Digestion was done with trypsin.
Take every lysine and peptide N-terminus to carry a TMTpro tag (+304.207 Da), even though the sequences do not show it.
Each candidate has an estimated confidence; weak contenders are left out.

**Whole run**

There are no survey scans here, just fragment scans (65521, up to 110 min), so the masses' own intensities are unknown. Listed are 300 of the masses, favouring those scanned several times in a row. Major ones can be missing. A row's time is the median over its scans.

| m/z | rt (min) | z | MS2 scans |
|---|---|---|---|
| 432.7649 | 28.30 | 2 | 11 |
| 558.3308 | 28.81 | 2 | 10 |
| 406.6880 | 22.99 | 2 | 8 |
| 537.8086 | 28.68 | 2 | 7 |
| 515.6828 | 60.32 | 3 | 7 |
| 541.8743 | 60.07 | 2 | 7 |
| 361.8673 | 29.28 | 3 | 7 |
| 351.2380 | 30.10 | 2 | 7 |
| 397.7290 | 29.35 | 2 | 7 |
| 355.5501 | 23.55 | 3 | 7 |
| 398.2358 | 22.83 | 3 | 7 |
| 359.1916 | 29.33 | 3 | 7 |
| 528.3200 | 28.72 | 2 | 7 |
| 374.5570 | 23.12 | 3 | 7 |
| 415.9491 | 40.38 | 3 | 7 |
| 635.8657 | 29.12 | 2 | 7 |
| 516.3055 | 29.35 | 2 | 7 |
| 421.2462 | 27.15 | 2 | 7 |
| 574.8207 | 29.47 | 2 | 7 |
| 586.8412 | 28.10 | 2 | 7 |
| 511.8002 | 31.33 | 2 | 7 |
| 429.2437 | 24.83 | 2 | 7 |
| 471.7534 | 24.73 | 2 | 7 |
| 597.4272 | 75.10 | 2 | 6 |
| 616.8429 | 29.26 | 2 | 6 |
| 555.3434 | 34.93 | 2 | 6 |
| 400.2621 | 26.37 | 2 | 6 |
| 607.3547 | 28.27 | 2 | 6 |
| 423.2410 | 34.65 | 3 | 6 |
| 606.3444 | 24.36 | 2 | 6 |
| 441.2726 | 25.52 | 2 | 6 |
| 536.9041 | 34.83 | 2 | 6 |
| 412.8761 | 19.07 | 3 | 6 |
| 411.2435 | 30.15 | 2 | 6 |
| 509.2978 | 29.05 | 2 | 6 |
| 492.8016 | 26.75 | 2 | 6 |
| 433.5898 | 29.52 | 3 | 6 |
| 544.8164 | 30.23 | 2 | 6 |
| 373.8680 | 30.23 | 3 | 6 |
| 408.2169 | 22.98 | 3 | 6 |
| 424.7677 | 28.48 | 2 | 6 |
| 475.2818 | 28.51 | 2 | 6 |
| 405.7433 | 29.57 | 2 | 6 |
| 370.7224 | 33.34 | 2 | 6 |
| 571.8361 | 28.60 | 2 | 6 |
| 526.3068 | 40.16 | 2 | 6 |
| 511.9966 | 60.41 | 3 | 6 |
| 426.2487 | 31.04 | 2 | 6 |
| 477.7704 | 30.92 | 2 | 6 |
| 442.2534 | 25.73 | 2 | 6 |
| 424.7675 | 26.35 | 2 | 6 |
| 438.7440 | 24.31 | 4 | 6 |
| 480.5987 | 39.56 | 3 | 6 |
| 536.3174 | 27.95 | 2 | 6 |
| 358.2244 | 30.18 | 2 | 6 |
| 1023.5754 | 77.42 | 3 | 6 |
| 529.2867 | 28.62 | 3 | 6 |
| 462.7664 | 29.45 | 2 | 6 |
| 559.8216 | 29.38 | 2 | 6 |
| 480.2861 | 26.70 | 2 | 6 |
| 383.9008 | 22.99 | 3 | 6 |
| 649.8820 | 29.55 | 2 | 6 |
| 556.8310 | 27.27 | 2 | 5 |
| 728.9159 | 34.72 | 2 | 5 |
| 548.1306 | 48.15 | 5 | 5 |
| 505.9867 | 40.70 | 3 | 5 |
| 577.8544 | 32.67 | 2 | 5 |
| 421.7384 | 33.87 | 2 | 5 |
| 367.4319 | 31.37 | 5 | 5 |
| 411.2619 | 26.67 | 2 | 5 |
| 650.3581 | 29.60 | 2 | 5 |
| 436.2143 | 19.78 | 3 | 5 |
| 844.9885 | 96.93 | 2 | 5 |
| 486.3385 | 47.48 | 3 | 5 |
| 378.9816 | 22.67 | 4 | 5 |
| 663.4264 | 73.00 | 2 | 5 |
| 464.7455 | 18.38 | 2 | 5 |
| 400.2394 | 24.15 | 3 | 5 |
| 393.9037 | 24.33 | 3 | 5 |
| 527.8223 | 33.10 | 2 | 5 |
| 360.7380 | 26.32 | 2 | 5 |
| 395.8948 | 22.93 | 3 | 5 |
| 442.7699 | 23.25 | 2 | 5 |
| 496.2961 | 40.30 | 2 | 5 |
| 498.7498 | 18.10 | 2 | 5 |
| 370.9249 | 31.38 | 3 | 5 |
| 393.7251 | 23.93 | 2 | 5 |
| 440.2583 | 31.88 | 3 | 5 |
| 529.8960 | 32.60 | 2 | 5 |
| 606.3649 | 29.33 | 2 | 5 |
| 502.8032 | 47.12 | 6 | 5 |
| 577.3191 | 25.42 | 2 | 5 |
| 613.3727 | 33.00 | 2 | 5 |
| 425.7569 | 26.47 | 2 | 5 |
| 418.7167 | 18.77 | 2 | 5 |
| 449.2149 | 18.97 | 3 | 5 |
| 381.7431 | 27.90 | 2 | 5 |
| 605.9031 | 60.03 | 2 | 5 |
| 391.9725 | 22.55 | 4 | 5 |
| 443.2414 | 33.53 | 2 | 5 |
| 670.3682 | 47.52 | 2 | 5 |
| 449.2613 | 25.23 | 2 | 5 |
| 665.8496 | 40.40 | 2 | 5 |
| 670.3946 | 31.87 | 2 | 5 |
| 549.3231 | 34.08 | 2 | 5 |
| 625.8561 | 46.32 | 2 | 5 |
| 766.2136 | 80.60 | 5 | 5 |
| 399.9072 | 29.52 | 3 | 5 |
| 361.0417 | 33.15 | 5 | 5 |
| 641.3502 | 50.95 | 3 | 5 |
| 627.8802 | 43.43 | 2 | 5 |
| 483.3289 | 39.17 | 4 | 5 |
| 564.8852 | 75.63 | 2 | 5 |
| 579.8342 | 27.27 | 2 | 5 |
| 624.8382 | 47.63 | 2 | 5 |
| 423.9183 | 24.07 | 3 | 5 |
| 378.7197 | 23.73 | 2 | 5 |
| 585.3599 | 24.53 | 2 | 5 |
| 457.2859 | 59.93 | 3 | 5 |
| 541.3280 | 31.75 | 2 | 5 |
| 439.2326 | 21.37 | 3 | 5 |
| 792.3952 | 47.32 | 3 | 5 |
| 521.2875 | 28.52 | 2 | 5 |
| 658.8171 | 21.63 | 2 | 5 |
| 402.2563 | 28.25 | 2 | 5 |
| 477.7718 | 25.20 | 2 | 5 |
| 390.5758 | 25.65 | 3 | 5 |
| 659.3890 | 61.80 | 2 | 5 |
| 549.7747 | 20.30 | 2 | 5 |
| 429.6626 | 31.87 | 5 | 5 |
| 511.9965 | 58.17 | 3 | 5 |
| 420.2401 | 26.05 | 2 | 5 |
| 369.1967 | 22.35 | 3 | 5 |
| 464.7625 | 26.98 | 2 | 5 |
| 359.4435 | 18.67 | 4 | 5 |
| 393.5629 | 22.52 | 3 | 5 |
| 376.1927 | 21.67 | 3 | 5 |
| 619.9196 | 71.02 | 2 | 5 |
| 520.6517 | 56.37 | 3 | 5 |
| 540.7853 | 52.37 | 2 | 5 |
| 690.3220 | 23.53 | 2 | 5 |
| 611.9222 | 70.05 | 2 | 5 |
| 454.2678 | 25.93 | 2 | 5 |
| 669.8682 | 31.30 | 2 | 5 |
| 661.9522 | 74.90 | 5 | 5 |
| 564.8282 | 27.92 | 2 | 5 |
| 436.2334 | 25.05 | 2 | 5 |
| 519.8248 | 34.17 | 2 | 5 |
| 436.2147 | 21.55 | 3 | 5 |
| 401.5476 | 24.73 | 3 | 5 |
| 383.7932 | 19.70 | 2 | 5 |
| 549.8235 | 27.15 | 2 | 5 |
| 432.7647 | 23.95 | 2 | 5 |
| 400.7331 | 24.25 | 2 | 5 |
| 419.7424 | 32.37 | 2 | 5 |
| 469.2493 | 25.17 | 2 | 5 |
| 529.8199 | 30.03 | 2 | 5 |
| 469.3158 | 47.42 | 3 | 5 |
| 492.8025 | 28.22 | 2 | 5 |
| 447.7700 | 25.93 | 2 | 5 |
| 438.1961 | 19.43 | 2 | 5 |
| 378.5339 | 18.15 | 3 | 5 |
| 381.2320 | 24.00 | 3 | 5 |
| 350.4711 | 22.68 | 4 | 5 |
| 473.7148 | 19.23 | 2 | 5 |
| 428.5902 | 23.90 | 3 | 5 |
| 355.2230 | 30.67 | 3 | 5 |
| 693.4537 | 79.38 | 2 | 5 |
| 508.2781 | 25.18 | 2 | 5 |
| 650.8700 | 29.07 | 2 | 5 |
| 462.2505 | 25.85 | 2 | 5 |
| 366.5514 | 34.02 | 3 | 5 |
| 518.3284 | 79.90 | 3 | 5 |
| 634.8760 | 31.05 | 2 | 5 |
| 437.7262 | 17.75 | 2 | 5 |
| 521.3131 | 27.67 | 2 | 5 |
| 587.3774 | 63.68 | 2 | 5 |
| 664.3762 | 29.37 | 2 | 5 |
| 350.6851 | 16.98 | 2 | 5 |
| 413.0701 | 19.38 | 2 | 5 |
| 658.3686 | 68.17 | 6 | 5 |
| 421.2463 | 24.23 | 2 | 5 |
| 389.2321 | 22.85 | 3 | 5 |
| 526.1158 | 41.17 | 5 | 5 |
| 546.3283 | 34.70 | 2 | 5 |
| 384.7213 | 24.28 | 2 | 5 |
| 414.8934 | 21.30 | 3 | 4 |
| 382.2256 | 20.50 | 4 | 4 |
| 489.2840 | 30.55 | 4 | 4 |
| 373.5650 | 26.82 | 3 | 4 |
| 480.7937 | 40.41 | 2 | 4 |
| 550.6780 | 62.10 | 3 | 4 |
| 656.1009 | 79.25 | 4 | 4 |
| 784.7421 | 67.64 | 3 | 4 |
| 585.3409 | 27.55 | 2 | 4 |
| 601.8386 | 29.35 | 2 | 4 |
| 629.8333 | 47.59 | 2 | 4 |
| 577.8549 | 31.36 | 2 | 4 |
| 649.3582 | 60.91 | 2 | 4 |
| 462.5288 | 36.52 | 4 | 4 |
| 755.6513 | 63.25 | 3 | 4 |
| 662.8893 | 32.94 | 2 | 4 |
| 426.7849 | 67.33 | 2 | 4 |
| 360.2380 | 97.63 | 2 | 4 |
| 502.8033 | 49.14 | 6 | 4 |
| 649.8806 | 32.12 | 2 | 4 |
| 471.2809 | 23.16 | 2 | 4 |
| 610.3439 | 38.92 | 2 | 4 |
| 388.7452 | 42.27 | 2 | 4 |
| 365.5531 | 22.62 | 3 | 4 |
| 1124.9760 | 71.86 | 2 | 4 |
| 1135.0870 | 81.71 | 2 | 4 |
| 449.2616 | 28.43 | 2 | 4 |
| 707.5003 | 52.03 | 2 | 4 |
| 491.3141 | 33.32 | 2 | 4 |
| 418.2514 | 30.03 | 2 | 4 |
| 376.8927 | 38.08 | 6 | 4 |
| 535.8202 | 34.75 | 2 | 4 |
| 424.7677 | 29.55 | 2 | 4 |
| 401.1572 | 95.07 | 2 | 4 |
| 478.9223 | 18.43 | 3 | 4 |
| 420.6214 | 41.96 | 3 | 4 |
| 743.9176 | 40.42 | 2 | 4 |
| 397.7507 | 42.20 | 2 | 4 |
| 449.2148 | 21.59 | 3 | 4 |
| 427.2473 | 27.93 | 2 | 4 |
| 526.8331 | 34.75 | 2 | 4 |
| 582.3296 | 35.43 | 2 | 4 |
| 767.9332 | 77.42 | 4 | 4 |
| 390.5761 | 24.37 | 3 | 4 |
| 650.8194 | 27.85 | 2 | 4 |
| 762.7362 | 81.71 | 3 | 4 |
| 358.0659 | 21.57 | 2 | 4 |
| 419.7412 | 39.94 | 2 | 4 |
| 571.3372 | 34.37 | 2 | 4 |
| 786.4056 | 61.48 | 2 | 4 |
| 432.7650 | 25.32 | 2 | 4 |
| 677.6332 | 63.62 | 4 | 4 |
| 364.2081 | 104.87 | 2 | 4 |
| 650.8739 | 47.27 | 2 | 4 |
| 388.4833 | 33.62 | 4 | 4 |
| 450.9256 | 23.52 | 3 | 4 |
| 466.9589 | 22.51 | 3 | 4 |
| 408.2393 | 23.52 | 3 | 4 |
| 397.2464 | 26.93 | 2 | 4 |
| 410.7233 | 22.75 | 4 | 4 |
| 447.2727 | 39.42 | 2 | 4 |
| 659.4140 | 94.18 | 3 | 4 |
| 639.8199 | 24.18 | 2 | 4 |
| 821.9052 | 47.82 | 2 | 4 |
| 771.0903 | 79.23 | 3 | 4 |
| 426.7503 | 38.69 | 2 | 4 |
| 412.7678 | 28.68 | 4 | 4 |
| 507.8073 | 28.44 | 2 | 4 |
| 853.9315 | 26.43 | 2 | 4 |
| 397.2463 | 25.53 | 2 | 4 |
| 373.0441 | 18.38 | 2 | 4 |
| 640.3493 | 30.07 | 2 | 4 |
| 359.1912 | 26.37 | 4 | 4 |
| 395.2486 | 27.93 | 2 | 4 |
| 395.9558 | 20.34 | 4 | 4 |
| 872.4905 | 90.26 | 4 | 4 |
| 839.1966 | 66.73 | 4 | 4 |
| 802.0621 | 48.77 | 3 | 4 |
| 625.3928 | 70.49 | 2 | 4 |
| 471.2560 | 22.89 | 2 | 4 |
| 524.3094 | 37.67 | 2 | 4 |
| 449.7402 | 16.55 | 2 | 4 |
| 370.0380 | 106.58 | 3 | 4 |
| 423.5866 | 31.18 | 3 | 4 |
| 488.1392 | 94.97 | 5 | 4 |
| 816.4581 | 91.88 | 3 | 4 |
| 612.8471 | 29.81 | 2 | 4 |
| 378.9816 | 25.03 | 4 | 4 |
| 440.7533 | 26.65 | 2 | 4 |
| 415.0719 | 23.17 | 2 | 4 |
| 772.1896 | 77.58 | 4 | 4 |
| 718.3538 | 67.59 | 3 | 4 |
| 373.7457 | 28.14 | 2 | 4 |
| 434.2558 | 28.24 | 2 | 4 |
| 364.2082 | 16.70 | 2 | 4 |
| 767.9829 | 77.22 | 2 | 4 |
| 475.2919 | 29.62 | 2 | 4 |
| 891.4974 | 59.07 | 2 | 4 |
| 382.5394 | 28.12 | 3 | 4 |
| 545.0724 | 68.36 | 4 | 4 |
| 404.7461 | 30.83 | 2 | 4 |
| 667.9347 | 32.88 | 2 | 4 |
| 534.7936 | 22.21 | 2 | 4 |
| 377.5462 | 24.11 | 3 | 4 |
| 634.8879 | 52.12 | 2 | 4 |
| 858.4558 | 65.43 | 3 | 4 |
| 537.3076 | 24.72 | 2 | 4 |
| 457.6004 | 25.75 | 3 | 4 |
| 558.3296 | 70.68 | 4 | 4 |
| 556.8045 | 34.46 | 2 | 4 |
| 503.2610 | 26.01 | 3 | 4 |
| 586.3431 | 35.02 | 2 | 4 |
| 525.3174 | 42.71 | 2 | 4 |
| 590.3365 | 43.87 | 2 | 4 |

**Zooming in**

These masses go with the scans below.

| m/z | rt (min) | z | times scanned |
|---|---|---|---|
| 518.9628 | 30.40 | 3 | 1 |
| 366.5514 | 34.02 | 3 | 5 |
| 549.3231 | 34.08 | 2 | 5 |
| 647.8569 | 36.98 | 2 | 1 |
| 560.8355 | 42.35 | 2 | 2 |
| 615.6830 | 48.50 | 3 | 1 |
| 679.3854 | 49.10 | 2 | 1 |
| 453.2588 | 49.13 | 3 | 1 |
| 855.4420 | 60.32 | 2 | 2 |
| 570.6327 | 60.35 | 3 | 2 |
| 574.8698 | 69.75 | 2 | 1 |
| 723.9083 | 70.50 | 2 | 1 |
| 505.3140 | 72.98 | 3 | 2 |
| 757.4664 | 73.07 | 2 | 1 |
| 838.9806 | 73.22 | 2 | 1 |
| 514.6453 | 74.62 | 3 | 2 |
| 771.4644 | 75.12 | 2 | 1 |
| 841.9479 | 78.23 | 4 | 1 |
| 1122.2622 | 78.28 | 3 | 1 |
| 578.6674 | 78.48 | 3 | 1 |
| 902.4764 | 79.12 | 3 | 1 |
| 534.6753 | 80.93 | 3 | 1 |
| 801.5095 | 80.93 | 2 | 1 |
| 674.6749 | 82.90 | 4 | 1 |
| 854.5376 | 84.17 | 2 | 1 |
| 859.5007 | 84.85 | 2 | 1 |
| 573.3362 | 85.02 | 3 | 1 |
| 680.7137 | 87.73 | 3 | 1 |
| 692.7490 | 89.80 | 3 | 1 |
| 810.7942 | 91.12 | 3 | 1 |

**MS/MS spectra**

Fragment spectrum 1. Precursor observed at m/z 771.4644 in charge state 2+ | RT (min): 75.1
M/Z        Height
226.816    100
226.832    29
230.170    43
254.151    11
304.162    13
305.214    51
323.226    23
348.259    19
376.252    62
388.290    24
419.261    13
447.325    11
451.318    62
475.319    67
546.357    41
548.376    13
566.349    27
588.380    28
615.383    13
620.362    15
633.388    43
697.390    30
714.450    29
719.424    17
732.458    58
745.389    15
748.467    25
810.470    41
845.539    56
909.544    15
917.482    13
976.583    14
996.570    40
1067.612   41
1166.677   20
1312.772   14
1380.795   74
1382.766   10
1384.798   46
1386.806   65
Peptide matches: {"AVASVLMS[+27.9949]K": "90%"}
Peak labels: 305.214 = cleaved tag, 348.259 = a1+, 376.252 = b1+, 447.325 = a2+, 451.318 = y1+, 475.319 = b2+, 546.357 = b3+, 566.349 = y2+, 615.383 = b4-H2O+, 633.388 = b4+, 697.390 = y3+, 714.450 = b5-H2O+, 732.458 = b5+, 810.470 = y4+, 845.539 = b6+, 909.544 = y5+, 976.583 = b7+, 996.570 = y6+, 1067.612 = y7+, 1166.677 = y8+

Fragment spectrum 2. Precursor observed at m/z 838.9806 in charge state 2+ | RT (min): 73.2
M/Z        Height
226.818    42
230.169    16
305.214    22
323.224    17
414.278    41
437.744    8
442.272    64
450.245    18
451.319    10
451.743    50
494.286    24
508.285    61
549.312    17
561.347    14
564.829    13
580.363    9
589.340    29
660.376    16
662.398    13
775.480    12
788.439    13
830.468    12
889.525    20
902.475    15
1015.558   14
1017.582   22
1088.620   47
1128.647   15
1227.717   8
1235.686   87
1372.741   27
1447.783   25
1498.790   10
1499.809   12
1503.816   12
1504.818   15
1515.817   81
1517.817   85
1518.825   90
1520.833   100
Peptide matches: {"HFAQNLIVGFAR": "99%"}
Peak labels: 305.214 = cleaved tag, 414.278 = a1+, 442.272 = b1+, 450.245 = y4+, 508.285 = b6++, 549.312 = y5+, 561.347 = a2+, 564.829 = b7++, 589.340 = b2+, 660.376 = b3+, 662.398 = y6+, 775.480 = y7+, 788.439 = b4+, 830.468 = parent-NH3++, 889.525 = y8+, 902.475 = b5+, 1015.558 = b6+, 1017.582 = y9+, 1088.620 = y10+, 1128.647 = b7+, 1227.717 = b8+, 1235.686 = y11+

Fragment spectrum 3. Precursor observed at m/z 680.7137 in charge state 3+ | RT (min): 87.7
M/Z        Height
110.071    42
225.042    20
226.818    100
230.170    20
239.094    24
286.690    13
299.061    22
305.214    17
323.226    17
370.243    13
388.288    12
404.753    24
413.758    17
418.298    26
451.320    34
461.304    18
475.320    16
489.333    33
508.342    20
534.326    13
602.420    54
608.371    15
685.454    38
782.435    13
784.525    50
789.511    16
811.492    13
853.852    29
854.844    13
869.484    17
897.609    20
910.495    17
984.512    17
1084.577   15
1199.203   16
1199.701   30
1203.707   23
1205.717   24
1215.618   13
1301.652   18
Peptide matches: {"LALHSMVDYTLFGIR": "99%"}
Peak labels: 110.071 = H immonium, 305.214 = cleaved tag, 370.243 = b4++, 404.753 = b5-H2O++, 413.758 = b5++, 418.298 = b1+, 489.333 = b2+, 602.420 = b3+, 869.484 = y7+, 984.512 = y8+, 1301.652 = y11+

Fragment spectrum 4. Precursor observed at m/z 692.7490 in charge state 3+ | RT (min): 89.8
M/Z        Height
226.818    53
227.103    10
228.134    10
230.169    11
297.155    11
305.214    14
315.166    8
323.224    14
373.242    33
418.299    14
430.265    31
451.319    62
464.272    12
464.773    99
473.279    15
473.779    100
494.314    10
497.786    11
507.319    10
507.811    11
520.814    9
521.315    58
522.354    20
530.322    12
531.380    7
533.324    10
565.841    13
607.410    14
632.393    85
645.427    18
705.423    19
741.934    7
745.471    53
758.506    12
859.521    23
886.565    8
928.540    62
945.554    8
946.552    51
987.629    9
Peptide matches: {"LLNLQTYFTAGVK": "90%"}
Peak labels: 305.214 = cleaved tag, 418.299 = b1+, 451.319 = y1+, 531.380 = b2+, 607.410 = y3+, 645.427 = b3+, 758.506 = b4+, 886.565 = b5+, 987.629 = b6+

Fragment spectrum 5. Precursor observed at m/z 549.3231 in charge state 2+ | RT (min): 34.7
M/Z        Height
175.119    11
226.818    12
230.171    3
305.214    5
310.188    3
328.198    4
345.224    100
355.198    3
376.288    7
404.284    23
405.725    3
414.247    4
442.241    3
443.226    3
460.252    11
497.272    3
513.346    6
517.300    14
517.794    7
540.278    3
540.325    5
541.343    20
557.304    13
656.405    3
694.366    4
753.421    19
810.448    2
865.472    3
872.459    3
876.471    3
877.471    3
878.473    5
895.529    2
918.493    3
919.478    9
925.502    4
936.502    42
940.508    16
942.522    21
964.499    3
Peptide matches: {"VHPN[+0.9840]GIR": "99%"}
Peak labels: 175.119 = y1+, 305.214 = cleaved tag, 328.198 = y3-NH3+, 345.224 = y3+, 376.288 = a1+, 404.284 = b1+, 405.725 = b5++, 442.241 = y4-H2O+, 443.226 = y4-NH3+, 460.252 = y4+, 513.346 = a2+, 540.278 = y5-NH3+, 541.343 = b2+, 557.304 = y5+, 694.366 = y6+, 753.421 = b4+, 810.448 = b5+

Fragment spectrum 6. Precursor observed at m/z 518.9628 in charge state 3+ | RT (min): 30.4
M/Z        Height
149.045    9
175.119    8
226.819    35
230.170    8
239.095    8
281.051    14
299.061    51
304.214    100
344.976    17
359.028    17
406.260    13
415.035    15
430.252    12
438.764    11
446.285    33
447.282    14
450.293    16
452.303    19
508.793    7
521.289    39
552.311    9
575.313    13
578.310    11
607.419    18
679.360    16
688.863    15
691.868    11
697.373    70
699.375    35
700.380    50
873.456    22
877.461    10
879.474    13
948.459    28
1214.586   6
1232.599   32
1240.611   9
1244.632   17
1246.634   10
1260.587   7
Peptide matches: {"TN[+0.9840]GTPGDKR": "99%"}
Peak labels: 175.119 = y1+, 304.214 = y2++, 406.260 = b1+, 430.252 = y5-NH3++, 438.764 = y5++, 508.793 = y7-H2O++, 521.289 = b2+, 575.313 = y8++, 578.310 = b3+, 607.419 = y2+, 679.360 = b4+, 948.459 = b7+

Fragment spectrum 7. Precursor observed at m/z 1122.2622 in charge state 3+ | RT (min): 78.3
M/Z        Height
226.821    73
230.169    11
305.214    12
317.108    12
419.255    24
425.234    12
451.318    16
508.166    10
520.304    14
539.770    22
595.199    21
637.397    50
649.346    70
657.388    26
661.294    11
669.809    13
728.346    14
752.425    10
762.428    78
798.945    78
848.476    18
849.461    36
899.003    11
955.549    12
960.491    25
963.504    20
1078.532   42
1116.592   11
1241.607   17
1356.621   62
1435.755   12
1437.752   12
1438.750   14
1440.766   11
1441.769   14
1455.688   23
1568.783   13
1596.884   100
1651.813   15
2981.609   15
Peptide matches: {"NTELSNDYDVLTVPADEKDWK": "99%"}
Peak labels: 305.214 = cleaved tag, 317.108 = internal SND, 419.255 = b1+, 451.318 = y1+, 508.166 = internal NDYD, 520.304 = b2+, 637.397 = y2+, 649.346 = b3+, 657.388 = y5++, 752.425 = y3+, 762.428 = b4+, 798.945 = y8++, 848.476 = y9++, 849.461 = b5+, 899.003 = y10++, 955.549 = y11++, 960.491 = internal PADEKD, 963.504 = b6+, 1078.532 = b7+, 1116.592 = parent-NH3+++, 1356.621 = b9+, 1455.688 = b10+, 1568.783 = b11+, 1596.884 = y8+, 1651.813 = b12-H2O+

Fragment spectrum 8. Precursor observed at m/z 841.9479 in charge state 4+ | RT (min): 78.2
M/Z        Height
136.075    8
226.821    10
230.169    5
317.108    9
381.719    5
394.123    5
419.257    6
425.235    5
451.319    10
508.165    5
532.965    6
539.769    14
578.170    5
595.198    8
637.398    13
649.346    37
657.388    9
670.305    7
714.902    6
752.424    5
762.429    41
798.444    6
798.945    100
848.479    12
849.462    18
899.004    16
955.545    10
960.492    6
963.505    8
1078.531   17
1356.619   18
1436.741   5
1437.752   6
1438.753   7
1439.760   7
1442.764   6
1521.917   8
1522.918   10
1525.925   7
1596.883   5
The same neutral mass as scan 7, in a different charge state and at about the same time. The peaks in common include that scan's y2+, y3+, y5++, y8+, y8++, y9++, y10++ and y11++.
Peptide matches: {"NTELSNDYDVLTVPADEKDWK": "99%"}
Peak labels: 136.075 = Y immonium, 317.108 = internal SND, 394.123 = internal DYD, 419.257 = b1+, 451.319 = y1+, 508.165 = internal NDYD, 532.965 = y8+++, 637.398 = y2+, 649.346 = b3+, 657.388 = y5++, 714.902 = y6++, 752.424 = y3+, 762.429 = b4+, 798.945 = y8++, 848.479 = y9++, 849.462 = b5+, 899.004 = y10++, 955.545 = y11++, 960.492 = internal PADEKD, 963.505 = b6+, 1078.531 = b7+, 1356.619 = b9+, 1596.883 = y8+

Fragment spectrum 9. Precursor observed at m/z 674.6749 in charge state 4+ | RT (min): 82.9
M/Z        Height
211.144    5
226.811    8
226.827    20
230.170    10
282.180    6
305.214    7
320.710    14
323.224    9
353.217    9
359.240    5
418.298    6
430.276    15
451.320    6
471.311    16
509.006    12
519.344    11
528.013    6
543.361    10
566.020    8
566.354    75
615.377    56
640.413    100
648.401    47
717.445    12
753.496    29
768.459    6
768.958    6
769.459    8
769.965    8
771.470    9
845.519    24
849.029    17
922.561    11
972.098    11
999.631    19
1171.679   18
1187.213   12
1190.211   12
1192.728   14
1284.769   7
Peptide matches: {"KKNQLGDFVLPIAAIR": "99%"}
Peak labels: 211.144 = internal LP, 282.180 = internal PIA, 305.214 = cleaved tag, 320.710 = y6++, 353.217 = internal PIAA, 359.240 = y3+, 430.276 = y4+, 471.311 = b4+++, 509.006 = b5+++, 528.013 = b6+++, 543.361 = y5+, 566.354 = b7+++, 615.377 = b8+++, 640.413 = y6+, 648.401 = b9+++, 753.496 = y7+, 849.029 = b7++, 922.561 = b8++, 972.098 = b9++, 999.631 = y9+, 1171.679 = y11+, 1284.769 = y12+

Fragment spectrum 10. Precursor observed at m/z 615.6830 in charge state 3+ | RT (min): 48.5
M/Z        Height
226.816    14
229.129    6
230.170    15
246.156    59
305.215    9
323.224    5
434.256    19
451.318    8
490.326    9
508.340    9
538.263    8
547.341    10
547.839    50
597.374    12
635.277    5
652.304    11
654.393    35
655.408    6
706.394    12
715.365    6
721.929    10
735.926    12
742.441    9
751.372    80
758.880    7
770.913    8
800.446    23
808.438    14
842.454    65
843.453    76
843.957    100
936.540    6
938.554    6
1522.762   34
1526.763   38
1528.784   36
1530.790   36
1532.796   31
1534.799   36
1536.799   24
Peptide matches: {"EIKDVNYEAR": "99%"}
Peak labels: 229.129 = y2-NH3+, 246.156 = y2+, 305.215 = cleaved tag, 434.256 = b1+, 490.326 = b3++, 538.263 = y4+, 547.341 = b2+, 547.839 = b4++, 597.374 = b5++, 635.277 = y5-NH3+, 652.304 = y5+, 654.393 = b6++, 706.394 = y9++, 735.926 = b7++, 751.372 = y6+, 800.446 = b8++

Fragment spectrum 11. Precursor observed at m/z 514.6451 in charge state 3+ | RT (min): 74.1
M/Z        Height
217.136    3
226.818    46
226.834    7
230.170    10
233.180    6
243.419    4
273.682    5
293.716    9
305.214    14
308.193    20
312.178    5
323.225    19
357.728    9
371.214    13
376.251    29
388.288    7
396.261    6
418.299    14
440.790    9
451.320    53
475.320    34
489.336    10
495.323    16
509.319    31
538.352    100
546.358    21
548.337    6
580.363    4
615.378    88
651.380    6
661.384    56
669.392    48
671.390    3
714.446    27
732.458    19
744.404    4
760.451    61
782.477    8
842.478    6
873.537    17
Same neutral mass as scan 1, at another charge. A modification may sit on another residue here, which would move the fragments between the two sites. Shared peaks include that scan's b1+, b2+, b3+ and y1+.
Peptide matches: {"AVAS[+27.9949]VLMSK": "90%"}
Peak labels: 305.214 = cleaved tag, 376.251 = b1+, 451.320 = y1+, 475.320 = b2+, 538.352 = y2+, 546.358 = b3+, 651.380 = y3-H2O+, 661.384 = b4+, 669.392 = y3+, 732.458 = a5+, 760.451 = b5+, 782.477 = y4+, 873.537 = b6+

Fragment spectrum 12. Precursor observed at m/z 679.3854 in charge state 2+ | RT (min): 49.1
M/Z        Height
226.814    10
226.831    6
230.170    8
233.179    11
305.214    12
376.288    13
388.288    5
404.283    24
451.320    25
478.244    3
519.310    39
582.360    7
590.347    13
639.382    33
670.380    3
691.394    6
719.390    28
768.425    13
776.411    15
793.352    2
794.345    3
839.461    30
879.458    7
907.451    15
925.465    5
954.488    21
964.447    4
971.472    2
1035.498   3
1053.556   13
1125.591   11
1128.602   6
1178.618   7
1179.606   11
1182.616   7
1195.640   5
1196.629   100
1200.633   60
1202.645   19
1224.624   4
Peptide matches: {"VDAEGMK": "99%"}
Peak labels: 305.214 = cleaved tag, 376.288 = a1+, 404.283 = b1+, 451.320 = y1+, 519.310 = b2+, 582.360 = y2+, 590.347 = b3+, 639.382 = y3+, 670.380 = parent-H2O++, 691.394 = a4+, 719.390 = b4+, 768.425 = y4+, 776.411 = b5+, 839.461 = y5+, 879.458 = a6+, 907.451 = b6+, 954.488 = y6+

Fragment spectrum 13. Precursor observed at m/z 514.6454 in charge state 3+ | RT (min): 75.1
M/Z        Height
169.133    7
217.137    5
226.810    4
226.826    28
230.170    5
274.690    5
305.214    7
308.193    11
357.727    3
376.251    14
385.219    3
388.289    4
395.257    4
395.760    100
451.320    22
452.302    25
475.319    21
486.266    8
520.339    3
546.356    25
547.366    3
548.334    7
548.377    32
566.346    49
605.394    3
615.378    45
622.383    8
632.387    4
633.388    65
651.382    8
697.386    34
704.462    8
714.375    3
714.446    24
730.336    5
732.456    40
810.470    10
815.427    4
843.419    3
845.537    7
The same neutral mass as scan 1, at another charge and at about the same time. The peaks in common include scan 1's b3+, b4+, b5+, b6+, y1+, y2+, y3+ and y4+.
Peptide matches: {"AVASVLMS[+27.9949]K": "90%"}
Peak labels: 305.214 = cleaved tag, 376.251 = b1+, 451.320 = y1+, 475.319 = b2+, 546.356 = b3+, 548.334 = y2-H2O+, 566.346 = y2+, 605.394 = a4+, 615.378 = b4-H2O+, 633.388 = b4+, 697.386 = y3+, 704.462 = a5+, 714.446 = b5-H2O+, 732.456 = b5+, 810.470 = y4+, 845.537 = b6+

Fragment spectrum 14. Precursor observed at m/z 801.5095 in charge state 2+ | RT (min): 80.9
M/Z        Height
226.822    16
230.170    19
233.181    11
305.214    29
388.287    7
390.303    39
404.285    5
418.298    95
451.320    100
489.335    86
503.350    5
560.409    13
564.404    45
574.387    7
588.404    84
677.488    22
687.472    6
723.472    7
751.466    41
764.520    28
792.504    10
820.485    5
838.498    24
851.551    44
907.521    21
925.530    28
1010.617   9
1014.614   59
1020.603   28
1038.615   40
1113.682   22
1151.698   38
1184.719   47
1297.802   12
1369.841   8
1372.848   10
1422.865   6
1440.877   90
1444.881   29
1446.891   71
Peptide matches: {"IAVYSSLIK": "99%"}
Peak labels: 305.214 = cleaved tag, 390.303 = a1+, 418.298 = b1+, 451.320 = y1+, 489.335 = b2+, 560.409 = a3+, 564.404 = y2+, 588.404 = b3+, 677.488 = y3+, 723.472 = a4+, 751.466 = b4+, 764.520 = y4+, 792.504 = parent-H2O++, 820.485 = b5-H2O+, 838.498 = b5+, 851.551 = y5+, 907.521 = b6-H2O+, 925.530 = b6+, 1010.617 = a7+, 1014.614 = y6+, 1020.603 = b7-H2O+, 1038.615 = b7+, 1113.682 = y7+, 1151.698 = b8+, 1184.719 = y8+

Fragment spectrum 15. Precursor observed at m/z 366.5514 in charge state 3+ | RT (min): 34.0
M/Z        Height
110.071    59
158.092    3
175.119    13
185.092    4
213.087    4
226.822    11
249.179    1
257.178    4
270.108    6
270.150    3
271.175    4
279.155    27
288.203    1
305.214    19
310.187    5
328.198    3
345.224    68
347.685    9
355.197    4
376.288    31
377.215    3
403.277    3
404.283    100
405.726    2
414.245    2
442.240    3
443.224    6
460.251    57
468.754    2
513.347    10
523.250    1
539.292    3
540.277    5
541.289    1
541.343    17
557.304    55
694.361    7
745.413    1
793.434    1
Same neutral mass as scan 5, at another charge. The peaks in common include scan 5's b1+, b2+, b5++, y1+, y3+, y4+, y5+ and y6+.
Peptide matches: {"VHPN[+0.9840]GIR": "99%"}
Peak labels: 110.071 = H immonium, 158.092 = y1-NH3+, 175.119 = y1+, 185.092 = internal PN[+0.9840]-CO, 213.087 = internal PN[+0.9840], 270.108 = internal PN[+0.9840]G, 271.175 = b2++, 279.155 = y5++, 288.203 = y2+, 305.214 = cleaved tag, 328.198 = y3-NH3+, 345.224 = y3+, 347.685 = y6++, 376.288 = a1+, 377.215 = b4++, 404.283 = b1+, 405.726 = b5++, 442.240 = y4-H2O+, 443.224 = y4-NH3+, 460.251 = y4+, 513.347 = a2+, 540.277 = y5-NH3+, 541.343 = b2+, 557.304 = y5+, 694.361 = y6+

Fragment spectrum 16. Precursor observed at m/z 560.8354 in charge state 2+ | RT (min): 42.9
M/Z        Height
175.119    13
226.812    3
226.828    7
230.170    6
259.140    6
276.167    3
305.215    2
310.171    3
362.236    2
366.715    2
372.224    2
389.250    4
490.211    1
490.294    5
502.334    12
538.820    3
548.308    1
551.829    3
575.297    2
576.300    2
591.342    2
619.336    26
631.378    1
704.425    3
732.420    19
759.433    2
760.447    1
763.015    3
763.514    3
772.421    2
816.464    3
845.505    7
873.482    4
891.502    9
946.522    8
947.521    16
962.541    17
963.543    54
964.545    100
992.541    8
Peptide matches: {"GQEILTR": "95%"}
Peak labels: 175.119 = y1+, 259.140 = y2-NH3+, 276.167 = y2+, 305.215 = cleaved tag, 362.236 = b1+, 372.224 = y3-NH3+, 389.250 = y3+, 490.294 = b2+, 502.334 = y4+, 551.829 = parent-H2O++, 591.342 = a3+, 619.336 = b3+, 631.378 = y5+, 704.425 = a4+, 732.420 = b4+, 759.433 = y6+, 845.505 = b5+

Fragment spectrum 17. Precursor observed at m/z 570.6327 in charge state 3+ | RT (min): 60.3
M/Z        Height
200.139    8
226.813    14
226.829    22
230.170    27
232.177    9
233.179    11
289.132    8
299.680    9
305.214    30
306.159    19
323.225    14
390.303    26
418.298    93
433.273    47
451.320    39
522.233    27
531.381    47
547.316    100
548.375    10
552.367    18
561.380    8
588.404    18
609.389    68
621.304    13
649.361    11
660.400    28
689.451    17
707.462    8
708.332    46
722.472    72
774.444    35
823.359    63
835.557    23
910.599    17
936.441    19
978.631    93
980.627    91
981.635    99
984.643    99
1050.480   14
Peptide matches: {"QNLNIDSVSEMR": "99%"}
Peak labels: 289.132 = y2-NH3+, 305.214 = cleaved tag, 306.159 = y2+, 433.273 = b1+, 522.233 = y4+, 547.316 = b2+, 621.304 = y5+, 660.400 = b3+, 708.332 = y6+, 774.444 = b4+, 823.359 = y7+, 936.441 = y8+, 1050.480 = y9+

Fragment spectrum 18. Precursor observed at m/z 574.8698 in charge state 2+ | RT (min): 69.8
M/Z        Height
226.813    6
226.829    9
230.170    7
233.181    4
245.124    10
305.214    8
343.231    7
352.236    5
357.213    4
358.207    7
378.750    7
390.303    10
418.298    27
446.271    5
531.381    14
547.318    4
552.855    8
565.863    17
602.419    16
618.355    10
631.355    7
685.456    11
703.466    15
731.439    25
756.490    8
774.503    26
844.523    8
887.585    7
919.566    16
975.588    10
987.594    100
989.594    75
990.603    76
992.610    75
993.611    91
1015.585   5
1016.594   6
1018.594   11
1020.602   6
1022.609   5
Peptide matches: {"ILATALSR": "99%"}
Peak labels: 245.124 = y2-NH3+, 305.214 = cleaved tag, 357.213 = internal LATA, 358.207 = y3-NH3+, 390.303 = a1+, 418.298 = b1+, 446.271 = y4+, 531.381 = b2+, 547.318 = y5+, 565.863 = parent-H2O++, 602.419 = b3+, 618.355 = y6+, 685.456 = b4-H2O+, 703.466 = b4+, 731.439 = y7+, 756.490 = b5-H2O+, 774.503 = b5+, 887.585 = b6+

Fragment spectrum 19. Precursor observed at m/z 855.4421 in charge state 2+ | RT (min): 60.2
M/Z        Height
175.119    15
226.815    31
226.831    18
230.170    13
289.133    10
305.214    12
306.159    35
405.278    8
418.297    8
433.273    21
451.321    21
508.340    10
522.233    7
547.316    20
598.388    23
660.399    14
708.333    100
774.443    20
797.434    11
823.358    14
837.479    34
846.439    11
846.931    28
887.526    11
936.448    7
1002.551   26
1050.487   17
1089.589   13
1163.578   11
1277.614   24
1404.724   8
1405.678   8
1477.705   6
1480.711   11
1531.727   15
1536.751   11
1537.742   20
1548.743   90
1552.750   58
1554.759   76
The same neutral mass as scan 17, in a different charge state and at about the same time. Shared peaks include that scan's b3+, b4+, y2+, y4+, y6+, y7+, y8+ and y9+.
Peptide matches: {"QNLNIDSVSEMR": "99%"}
Peak labels: 175.119 = y1+, 289.133 = y2-NH3+, 305.214 = cleaved tag, 306.159 = y2+, 405.278 = a1+, 433.273 = b1+, 522.233 = y4+, 547.316 = b2+, 660.399 = b3+, 708.333 = y6+, 774.443 = b4+, 823.358 = y7+, 846.439 = parent-H2O++, 846.931 = parent-NH3++, 887.526 = b5+, 936.448 = y8+, 1002.551 = b6+, 1050.487 = y9+, 1089.589 = b7+, 1163.578 = y10+, 1277.614 = y11+, 1404.724 = b10+

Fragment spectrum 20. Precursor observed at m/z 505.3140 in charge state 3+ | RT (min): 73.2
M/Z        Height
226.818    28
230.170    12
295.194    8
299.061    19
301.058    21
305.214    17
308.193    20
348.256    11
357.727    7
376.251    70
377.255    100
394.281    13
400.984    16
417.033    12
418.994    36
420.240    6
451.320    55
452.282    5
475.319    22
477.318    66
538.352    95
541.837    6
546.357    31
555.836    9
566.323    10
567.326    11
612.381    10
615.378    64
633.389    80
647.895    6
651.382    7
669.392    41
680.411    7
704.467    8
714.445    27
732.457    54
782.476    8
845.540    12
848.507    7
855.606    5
Relative to scan 11, this peptide measures about 27.99 Da lighter. The peaks in common include that scan's b1+, b2+, b3+, y1+, y2+, y3+ and y4+. Moved by the same mass: that scan's b4+ to 633.389, b5+ to 732.457, b6+ to 845.540.
Peptide matches: {"AVASVLMSK": "99%"}
Peak labels: 305.214 = cleaved tag, 348.256 = a1+, 376.251 = b1+, 451.320 = y1+, 475.319 = b2+, 538.352 = y2+, 546.357 = b3+, 615.378 = b4-H2O+, 633.389 = b4+, 651.382 = y3-H2O+, 669.392 = y3+, 704.467 = a5+, 714.445 = b5-H2O+, 732.457 = b5+, 782.476 = y4+, 845.540 = b6+

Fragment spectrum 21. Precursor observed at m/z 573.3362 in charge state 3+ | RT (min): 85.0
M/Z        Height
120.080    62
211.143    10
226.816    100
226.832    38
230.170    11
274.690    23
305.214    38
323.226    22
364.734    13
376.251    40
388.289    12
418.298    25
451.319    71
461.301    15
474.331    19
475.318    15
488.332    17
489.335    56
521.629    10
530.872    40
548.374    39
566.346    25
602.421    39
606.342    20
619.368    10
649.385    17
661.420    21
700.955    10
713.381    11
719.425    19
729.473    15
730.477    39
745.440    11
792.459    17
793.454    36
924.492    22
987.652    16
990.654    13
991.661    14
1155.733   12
Peptide matches: {"LGFGGGMVFPK": "99%"}
Peak labels: 120.080 = F immonium, 274.690 = y2++, 305.214 = cleaved tag, 418.298 = b1+, 451.319 = y1+, 475.318 = b2+, 548.374 = y2+, 793.454 = b6+, 924.492 = b7+

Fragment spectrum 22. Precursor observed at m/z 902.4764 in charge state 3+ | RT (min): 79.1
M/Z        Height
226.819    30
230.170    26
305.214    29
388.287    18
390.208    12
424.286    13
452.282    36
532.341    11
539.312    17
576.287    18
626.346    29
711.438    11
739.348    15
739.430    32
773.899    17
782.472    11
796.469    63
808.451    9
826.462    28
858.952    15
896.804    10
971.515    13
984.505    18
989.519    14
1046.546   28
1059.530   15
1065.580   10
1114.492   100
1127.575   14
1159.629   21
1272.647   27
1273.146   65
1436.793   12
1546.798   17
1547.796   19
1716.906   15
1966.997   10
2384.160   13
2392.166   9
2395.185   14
Peptide matches: {"FSSISYGIKPDYYWQSR": "99%"}
Peak labels: 305.214 = cleaved tag, 390.208 = y3+, 424.286 = a1+, 452.282 = b1+, 539.312 = b2+, 576.287 = y4+, 626.346 = b3+, 711.438 = a4+, 739.348 = y5+, 739.430 = b4+, 773.899 = y9++, 796.469 = b9++, 808.451 = b5-H2O+, 826.462 = b5+, 858.952 = y11++, 896.804 = parent-NH3+++, 971.515 = b6-H2O+, 989.519 = b6+, 1046.546 = b7+, 1065.580 = b13++, 1114.492 = y8+, 1127.575 = y16++, 1159.629 = b8+, 1546.798 = y9+, 1547.796 = y9+ iso1, 1716.906 = y11+, 1966.997 = y13+

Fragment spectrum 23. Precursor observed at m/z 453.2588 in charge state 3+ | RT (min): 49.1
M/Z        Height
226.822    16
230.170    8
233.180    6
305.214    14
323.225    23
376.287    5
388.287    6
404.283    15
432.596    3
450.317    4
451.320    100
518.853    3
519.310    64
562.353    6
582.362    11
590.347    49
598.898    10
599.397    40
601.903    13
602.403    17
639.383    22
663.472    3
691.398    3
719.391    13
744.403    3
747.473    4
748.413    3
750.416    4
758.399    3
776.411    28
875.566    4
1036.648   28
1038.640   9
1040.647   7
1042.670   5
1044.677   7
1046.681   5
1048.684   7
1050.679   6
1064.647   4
The same neutral mass as scan 12, in a different charge state and at about the same time. Recurring here: that scan's b1+, b2+, b3+, b4+, b5+, y1+, y2+ and y3+.
Peptide matches: {"VDAEGMK": "99%"}
Peak labels: 305.214 = cleaved tag, 376.287 = a1+, 404.283 = b1+, 451.320 = y1+, 519.310 = b2+, 562.353 = a3+, 582.362 = y2+, 590.347 = b3+, 639.383 = y3+, 691.398 = a4+, 719.391 = b4+, 748.413 = a5+, 750.416 = y4-H2O+, 758.399 = b5-H2O+, 776.411 = b5+

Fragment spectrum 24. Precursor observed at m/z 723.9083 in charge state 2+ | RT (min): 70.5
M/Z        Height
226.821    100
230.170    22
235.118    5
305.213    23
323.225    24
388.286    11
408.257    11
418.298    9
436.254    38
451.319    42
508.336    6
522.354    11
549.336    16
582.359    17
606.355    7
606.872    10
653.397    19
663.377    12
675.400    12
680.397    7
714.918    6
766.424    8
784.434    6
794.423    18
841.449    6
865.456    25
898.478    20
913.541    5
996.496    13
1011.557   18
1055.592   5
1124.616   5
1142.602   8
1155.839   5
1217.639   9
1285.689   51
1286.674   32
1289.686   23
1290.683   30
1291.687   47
Peptide matches: {"MLGGMAMK": "99%"}
Peak labels: 305.213 = cleaved tag, 408.257 = a1+, 436.254 = b1+, 451.319 = y1+, 549.336 = b2+, 582.359 = y2+, 606.355 = b3+, 653.397 = y3+, 663.377 = b4+, 766.424 = y4-H2O+, 784.434 = y4+, 794.423 = b5+, 841.449 = y5+, 865.456 = b6+, 898.478 = y6+, 996.496 = b7+, 1011.557 = y7+

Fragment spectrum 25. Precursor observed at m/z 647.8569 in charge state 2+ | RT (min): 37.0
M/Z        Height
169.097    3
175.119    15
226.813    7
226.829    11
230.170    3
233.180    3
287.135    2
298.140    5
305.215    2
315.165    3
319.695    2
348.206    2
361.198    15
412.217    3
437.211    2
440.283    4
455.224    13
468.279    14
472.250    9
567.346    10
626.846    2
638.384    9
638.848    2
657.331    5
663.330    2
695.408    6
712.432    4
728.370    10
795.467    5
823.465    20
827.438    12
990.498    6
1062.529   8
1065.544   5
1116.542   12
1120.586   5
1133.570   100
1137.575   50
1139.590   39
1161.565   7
Peptide matches: {"YVAGQPAER": "99%"}
Peak labels: 175.119 = y1+, 287.135 = y2-NH3+, 298.140 = internal PAE, 305.215 = cleaved tag, 440.283 = a1+, 455.224 = y4-NH3+, 468.279 = b1+, 472.250 = y4+, 567.346 = b2+, 638.384 = b3+, 638.848 = parent-H2O++, 657.331 = y6+, 695.408 = b4+, 728.370 = y7+, 795.467 = a5+, 823.465 = b5+, 827.438 = y8+

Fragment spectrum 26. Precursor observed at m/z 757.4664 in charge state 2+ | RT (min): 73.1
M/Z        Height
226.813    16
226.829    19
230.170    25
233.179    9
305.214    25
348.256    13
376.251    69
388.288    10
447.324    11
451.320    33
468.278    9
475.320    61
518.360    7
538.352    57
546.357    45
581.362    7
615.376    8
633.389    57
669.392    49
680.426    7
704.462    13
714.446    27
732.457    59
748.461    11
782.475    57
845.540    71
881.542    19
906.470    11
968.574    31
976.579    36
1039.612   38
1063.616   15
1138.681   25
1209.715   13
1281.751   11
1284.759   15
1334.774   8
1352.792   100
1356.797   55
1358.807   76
The same neutral mass as scan 20, in a different charge state and at about the same time. Recurring here: that scan's b3+, b4+, b5+, b6+, y1+, y2+, y3+ and y4+.
Peptide matches: {"AVASVLMSK": "99%"}
Peak labels: 305.214 = cleaved tag, 348.256 = a1+, 376.251 = b1+, 447.324 = a2+, 451.320 = y1+, 475.320 = b2+, 518.360 = a3+, 538.352 = y2+, 546.357 = b3+, 615.376 = b4-H2O+, 633.389 = b4+, 669.392 = y3+, 704.462 = a5+, 714.446 = b5-H2O+, 732.457 = b5+, 748.461 = parent-H2O++, 782.475 = y4+, 845.540 = b6+, 881.542 = y5+, 968.574 = y6+, 976.579 = b7+, 1039.612 = y7+, 1063.616 = b8+, 1138.681 = y8+

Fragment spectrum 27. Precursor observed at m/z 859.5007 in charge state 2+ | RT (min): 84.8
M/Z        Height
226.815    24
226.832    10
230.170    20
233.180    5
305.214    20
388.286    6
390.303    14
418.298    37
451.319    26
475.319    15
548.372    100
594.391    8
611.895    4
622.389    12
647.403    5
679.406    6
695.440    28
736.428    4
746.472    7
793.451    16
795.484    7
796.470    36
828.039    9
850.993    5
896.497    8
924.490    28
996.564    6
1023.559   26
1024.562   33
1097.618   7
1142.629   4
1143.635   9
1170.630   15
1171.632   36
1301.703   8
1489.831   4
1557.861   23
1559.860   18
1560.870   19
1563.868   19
The same neutral mass as scan 21, at another charge and at about the same time. Recurring here: scan 21's b1+, b2+, b6+, b7+, y1+ and y2+.
Peptide matches: {"LGFGGGMVFPK": "99%"}
Peak labels: 305.214 = cleaved tag, 390.303 = a1+, 418.298 = b1+, 451.319 = y1+, 475.319 = b2+, 548.372 = y2+, 594.391 = a3+, 622.389 = b3+, 679.406 = b4+, 695.440 = y3+, 736.428 = b5+, 793.451 = b6+, 850.993 = parent-NH3++, 896.497 = a7+, 924.490 = b7+, 1023.559 = b8+, 1024.562 = b8+ iso1, 1142.629 = a9+, 1170.630 = b9+

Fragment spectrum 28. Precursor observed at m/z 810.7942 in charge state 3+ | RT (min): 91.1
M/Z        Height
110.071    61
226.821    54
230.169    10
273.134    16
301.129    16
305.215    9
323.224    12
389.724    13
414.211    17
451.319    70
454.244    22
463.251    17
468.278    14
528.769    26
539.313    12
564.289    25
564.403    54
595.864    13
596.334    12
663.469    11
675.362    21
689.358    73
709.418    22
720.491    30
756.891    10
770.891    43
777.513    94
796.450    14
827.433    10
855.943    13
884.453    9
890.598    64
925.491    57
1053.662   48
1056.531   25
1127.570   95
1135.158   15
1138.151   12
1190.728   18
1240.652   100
Peptide matches: {"YAGLSEMALHYIGGVLK": "99%"}
Peak labels: 110.071 = H immonium, 273.134 = internal HY-CO, 301.129 = internal HY, 305.215 = cleaved tag, 414.211 = internal LHY, 451.319 = y1+, 468.278 = b1+, 539.313 = b2+, 564.403 = y2+, 595.864 = y8++, 596.334 = b3+, 663.469 = y3+, 689.358 = b10++, 709.418 = b4+, 720.491 = y4+, 770.891 = b11++, 777.513 = y5+, 796.450 = b5+, 827.433 = b12++, 855.943 = b13++, 884.453 = b14++, 890.598 = y6+, 925.491 = b6+, 1053.662 = y7+, 1056.531 = b7+, 1127.570 = b8+, 1190.728 = y8+, 1240.652 = b9+

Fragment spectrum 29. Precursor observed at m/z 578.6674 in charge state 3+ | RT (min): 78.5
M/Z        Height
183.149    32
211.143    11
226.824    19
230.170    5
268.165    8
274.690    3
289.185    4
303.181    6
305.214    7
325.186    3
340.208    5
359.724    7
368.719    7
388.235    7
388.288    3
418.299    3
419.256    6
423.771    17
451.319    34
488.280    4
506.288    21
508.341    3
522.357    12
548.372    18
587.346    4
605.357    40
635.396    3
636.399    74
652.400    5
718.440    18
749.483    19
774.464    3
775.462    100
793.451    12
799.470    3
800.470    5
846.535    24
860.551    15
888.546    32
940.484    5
Relative to scan 27, the neutral mass is about 15.99 Da heavier. Shared peaks include that scan's b1+, b6+, y1+ and y2+. Moved by the same mass: scan 27's b7+ to 940.484.
Peptide matches: {"LGFGGGM[+15.9949]VFPK": "90%"}
Peak labels: 274.690 = y2++, 305.214 = cleaved tag, 418.299 = b1+, 451.319 = y1+, 548.372 = y2+, 793.451 = b6+, 940.484 = b7+
Further peaks fit a co-eluting peptide: NSVLGLPLGGAK (3+, m/z 578.70): 506.288 = b2+, 522.357 = y2+, 605.357 = b3+, 636.399 = y4+, 718.440 = b4+, 749.483 = y5+, 775.462 = b5+, 846.535 = y6+, 888.546 = b6+

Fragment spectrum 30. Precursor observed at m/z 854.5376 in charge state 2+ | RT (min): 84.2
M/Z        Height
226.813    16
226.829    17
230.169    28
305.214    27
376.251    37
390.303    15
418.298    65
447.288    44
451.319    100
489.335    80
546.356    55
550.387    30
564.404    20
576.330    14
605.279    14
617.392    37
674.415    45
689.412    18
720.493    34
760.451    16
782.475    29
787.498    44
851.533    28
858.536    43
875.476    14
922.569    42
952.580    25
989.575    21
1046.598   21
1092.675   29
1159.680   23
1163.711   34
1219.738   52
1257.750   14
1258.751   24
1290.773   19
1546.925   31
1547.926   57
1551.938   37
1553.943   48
Peptide matches: {"LAPGIGISMIK": "98%"}
Peak labels: 305.214 = cleaved tag, 390.303 = a1+, 418.298 = b1+, 451.319 = y1+, 489.335 = b2+, 564.404 = y2+, 782.475 = y4+, 952.580 = y6+, 1219.738 = y9+, 1257.750 = b10+, 1290.773 = y10+

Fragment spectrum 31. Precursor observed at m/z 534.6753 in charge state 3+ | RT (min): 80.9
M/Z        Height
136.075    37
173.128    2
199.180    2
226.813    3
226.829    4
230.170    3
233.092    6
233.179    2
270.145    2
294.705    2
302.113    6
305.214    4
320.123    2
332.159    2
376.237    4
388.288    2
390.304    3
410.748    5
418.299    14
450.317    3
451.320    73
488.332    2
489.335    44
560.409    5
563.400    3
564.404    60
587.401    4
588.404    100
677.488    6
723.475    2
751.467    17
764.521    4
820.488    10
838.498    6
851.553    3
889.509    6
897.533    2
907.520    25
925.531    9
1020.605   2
The same neutral mass as scan 14, in a different charge state and at about the same time. Shared peaks include that scan's b4+, b5+, b6+, y1+, y2+, y3+, y4+ and y5+.
Peptide matches: {"IAVYSSLIK": "99%"}
Peak labels: 136.075 = Y immonium, 305.214 = cleaved tag, 390.304 = a1+, 418.299 = b1+, 451.320 = y1+, 489.335 = b2+, 560.409 = a3+, 564.404 = y2+, 588.404 = b3+, 677.488 = y3+, 723.475 = a4+, 751.467 = b4+, 764.521 = y4+, 820.488 = b5-H2O+, 838.498 = b5+, 851.553 = y5+, 897.533 = a6+, 907.520 = b6-H2O+, 925.531 = b6+, 1020.605 = b7-H2O+

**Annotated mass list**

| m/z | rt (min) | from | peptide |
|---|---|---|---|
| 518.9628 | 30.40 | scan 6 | TN[+0.9840]GTPGDKR |
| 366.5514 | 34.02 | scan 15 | VHPN[+0.9840]GIR |
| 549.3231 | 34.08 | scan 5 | VHPN[+0.9840]GIR |
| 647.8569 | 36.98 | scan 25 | YVAGQPAER |
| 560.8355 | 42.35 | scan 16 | GQEILTR |
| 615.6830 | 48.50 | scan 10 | EIKDVNYEAR |
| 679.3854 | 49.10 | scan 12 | VDAEGMK |
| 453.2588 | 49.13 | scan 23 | VDAEGMK |
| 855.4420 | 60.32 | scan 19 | QNLNIDSVSEMR |
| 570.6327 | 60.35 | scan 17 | QNLNIDSVSEMR |
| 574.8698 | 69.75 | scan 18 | ILATALSR |
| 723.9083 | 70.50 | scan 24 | MLGGMAMK |
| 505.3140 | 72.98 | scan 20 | AVASVLMSK |
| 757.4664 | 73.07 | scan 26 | AVASVLMSK |
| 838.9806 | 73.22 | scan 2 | HFAQNLIVGFAR |
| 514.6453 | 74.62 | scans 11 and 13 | AVASVLMS[+27.9949]K |
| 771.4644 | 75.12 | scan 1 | AVASVLMS[+27.9949]K |
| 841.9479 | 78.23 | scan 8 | NTELSNDYDVLTVPADEKDWK |
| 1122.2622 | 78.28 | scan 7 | NTELSNDYDVLTVPADEKDWK |
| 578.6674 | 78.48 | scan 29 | LGFGGGM[+15.9949]VFPK |
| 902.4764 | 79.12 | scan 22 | FSSISYGIKPDYYWQSR |
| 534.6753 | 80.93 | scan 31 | IAVYSSLIK |
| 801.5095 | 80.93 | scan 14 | IAVYSSLIK |
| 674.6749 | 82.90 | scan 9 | KKNQLGDFVLPIAAIR |
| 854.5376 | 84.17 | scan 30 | LAPGIGISMIK |
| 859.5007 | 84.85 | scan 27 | LGFGGGMVFPK |
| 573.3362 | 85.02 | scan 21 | LGFGGGMVFPK |
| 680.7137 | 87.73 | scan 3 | LALHSMVDYTLFGIR |
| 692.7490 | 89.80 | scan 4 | LLNLQTYFTAGVK |
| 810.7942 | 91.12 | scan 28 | YAGLSEMALHYIGGVLK |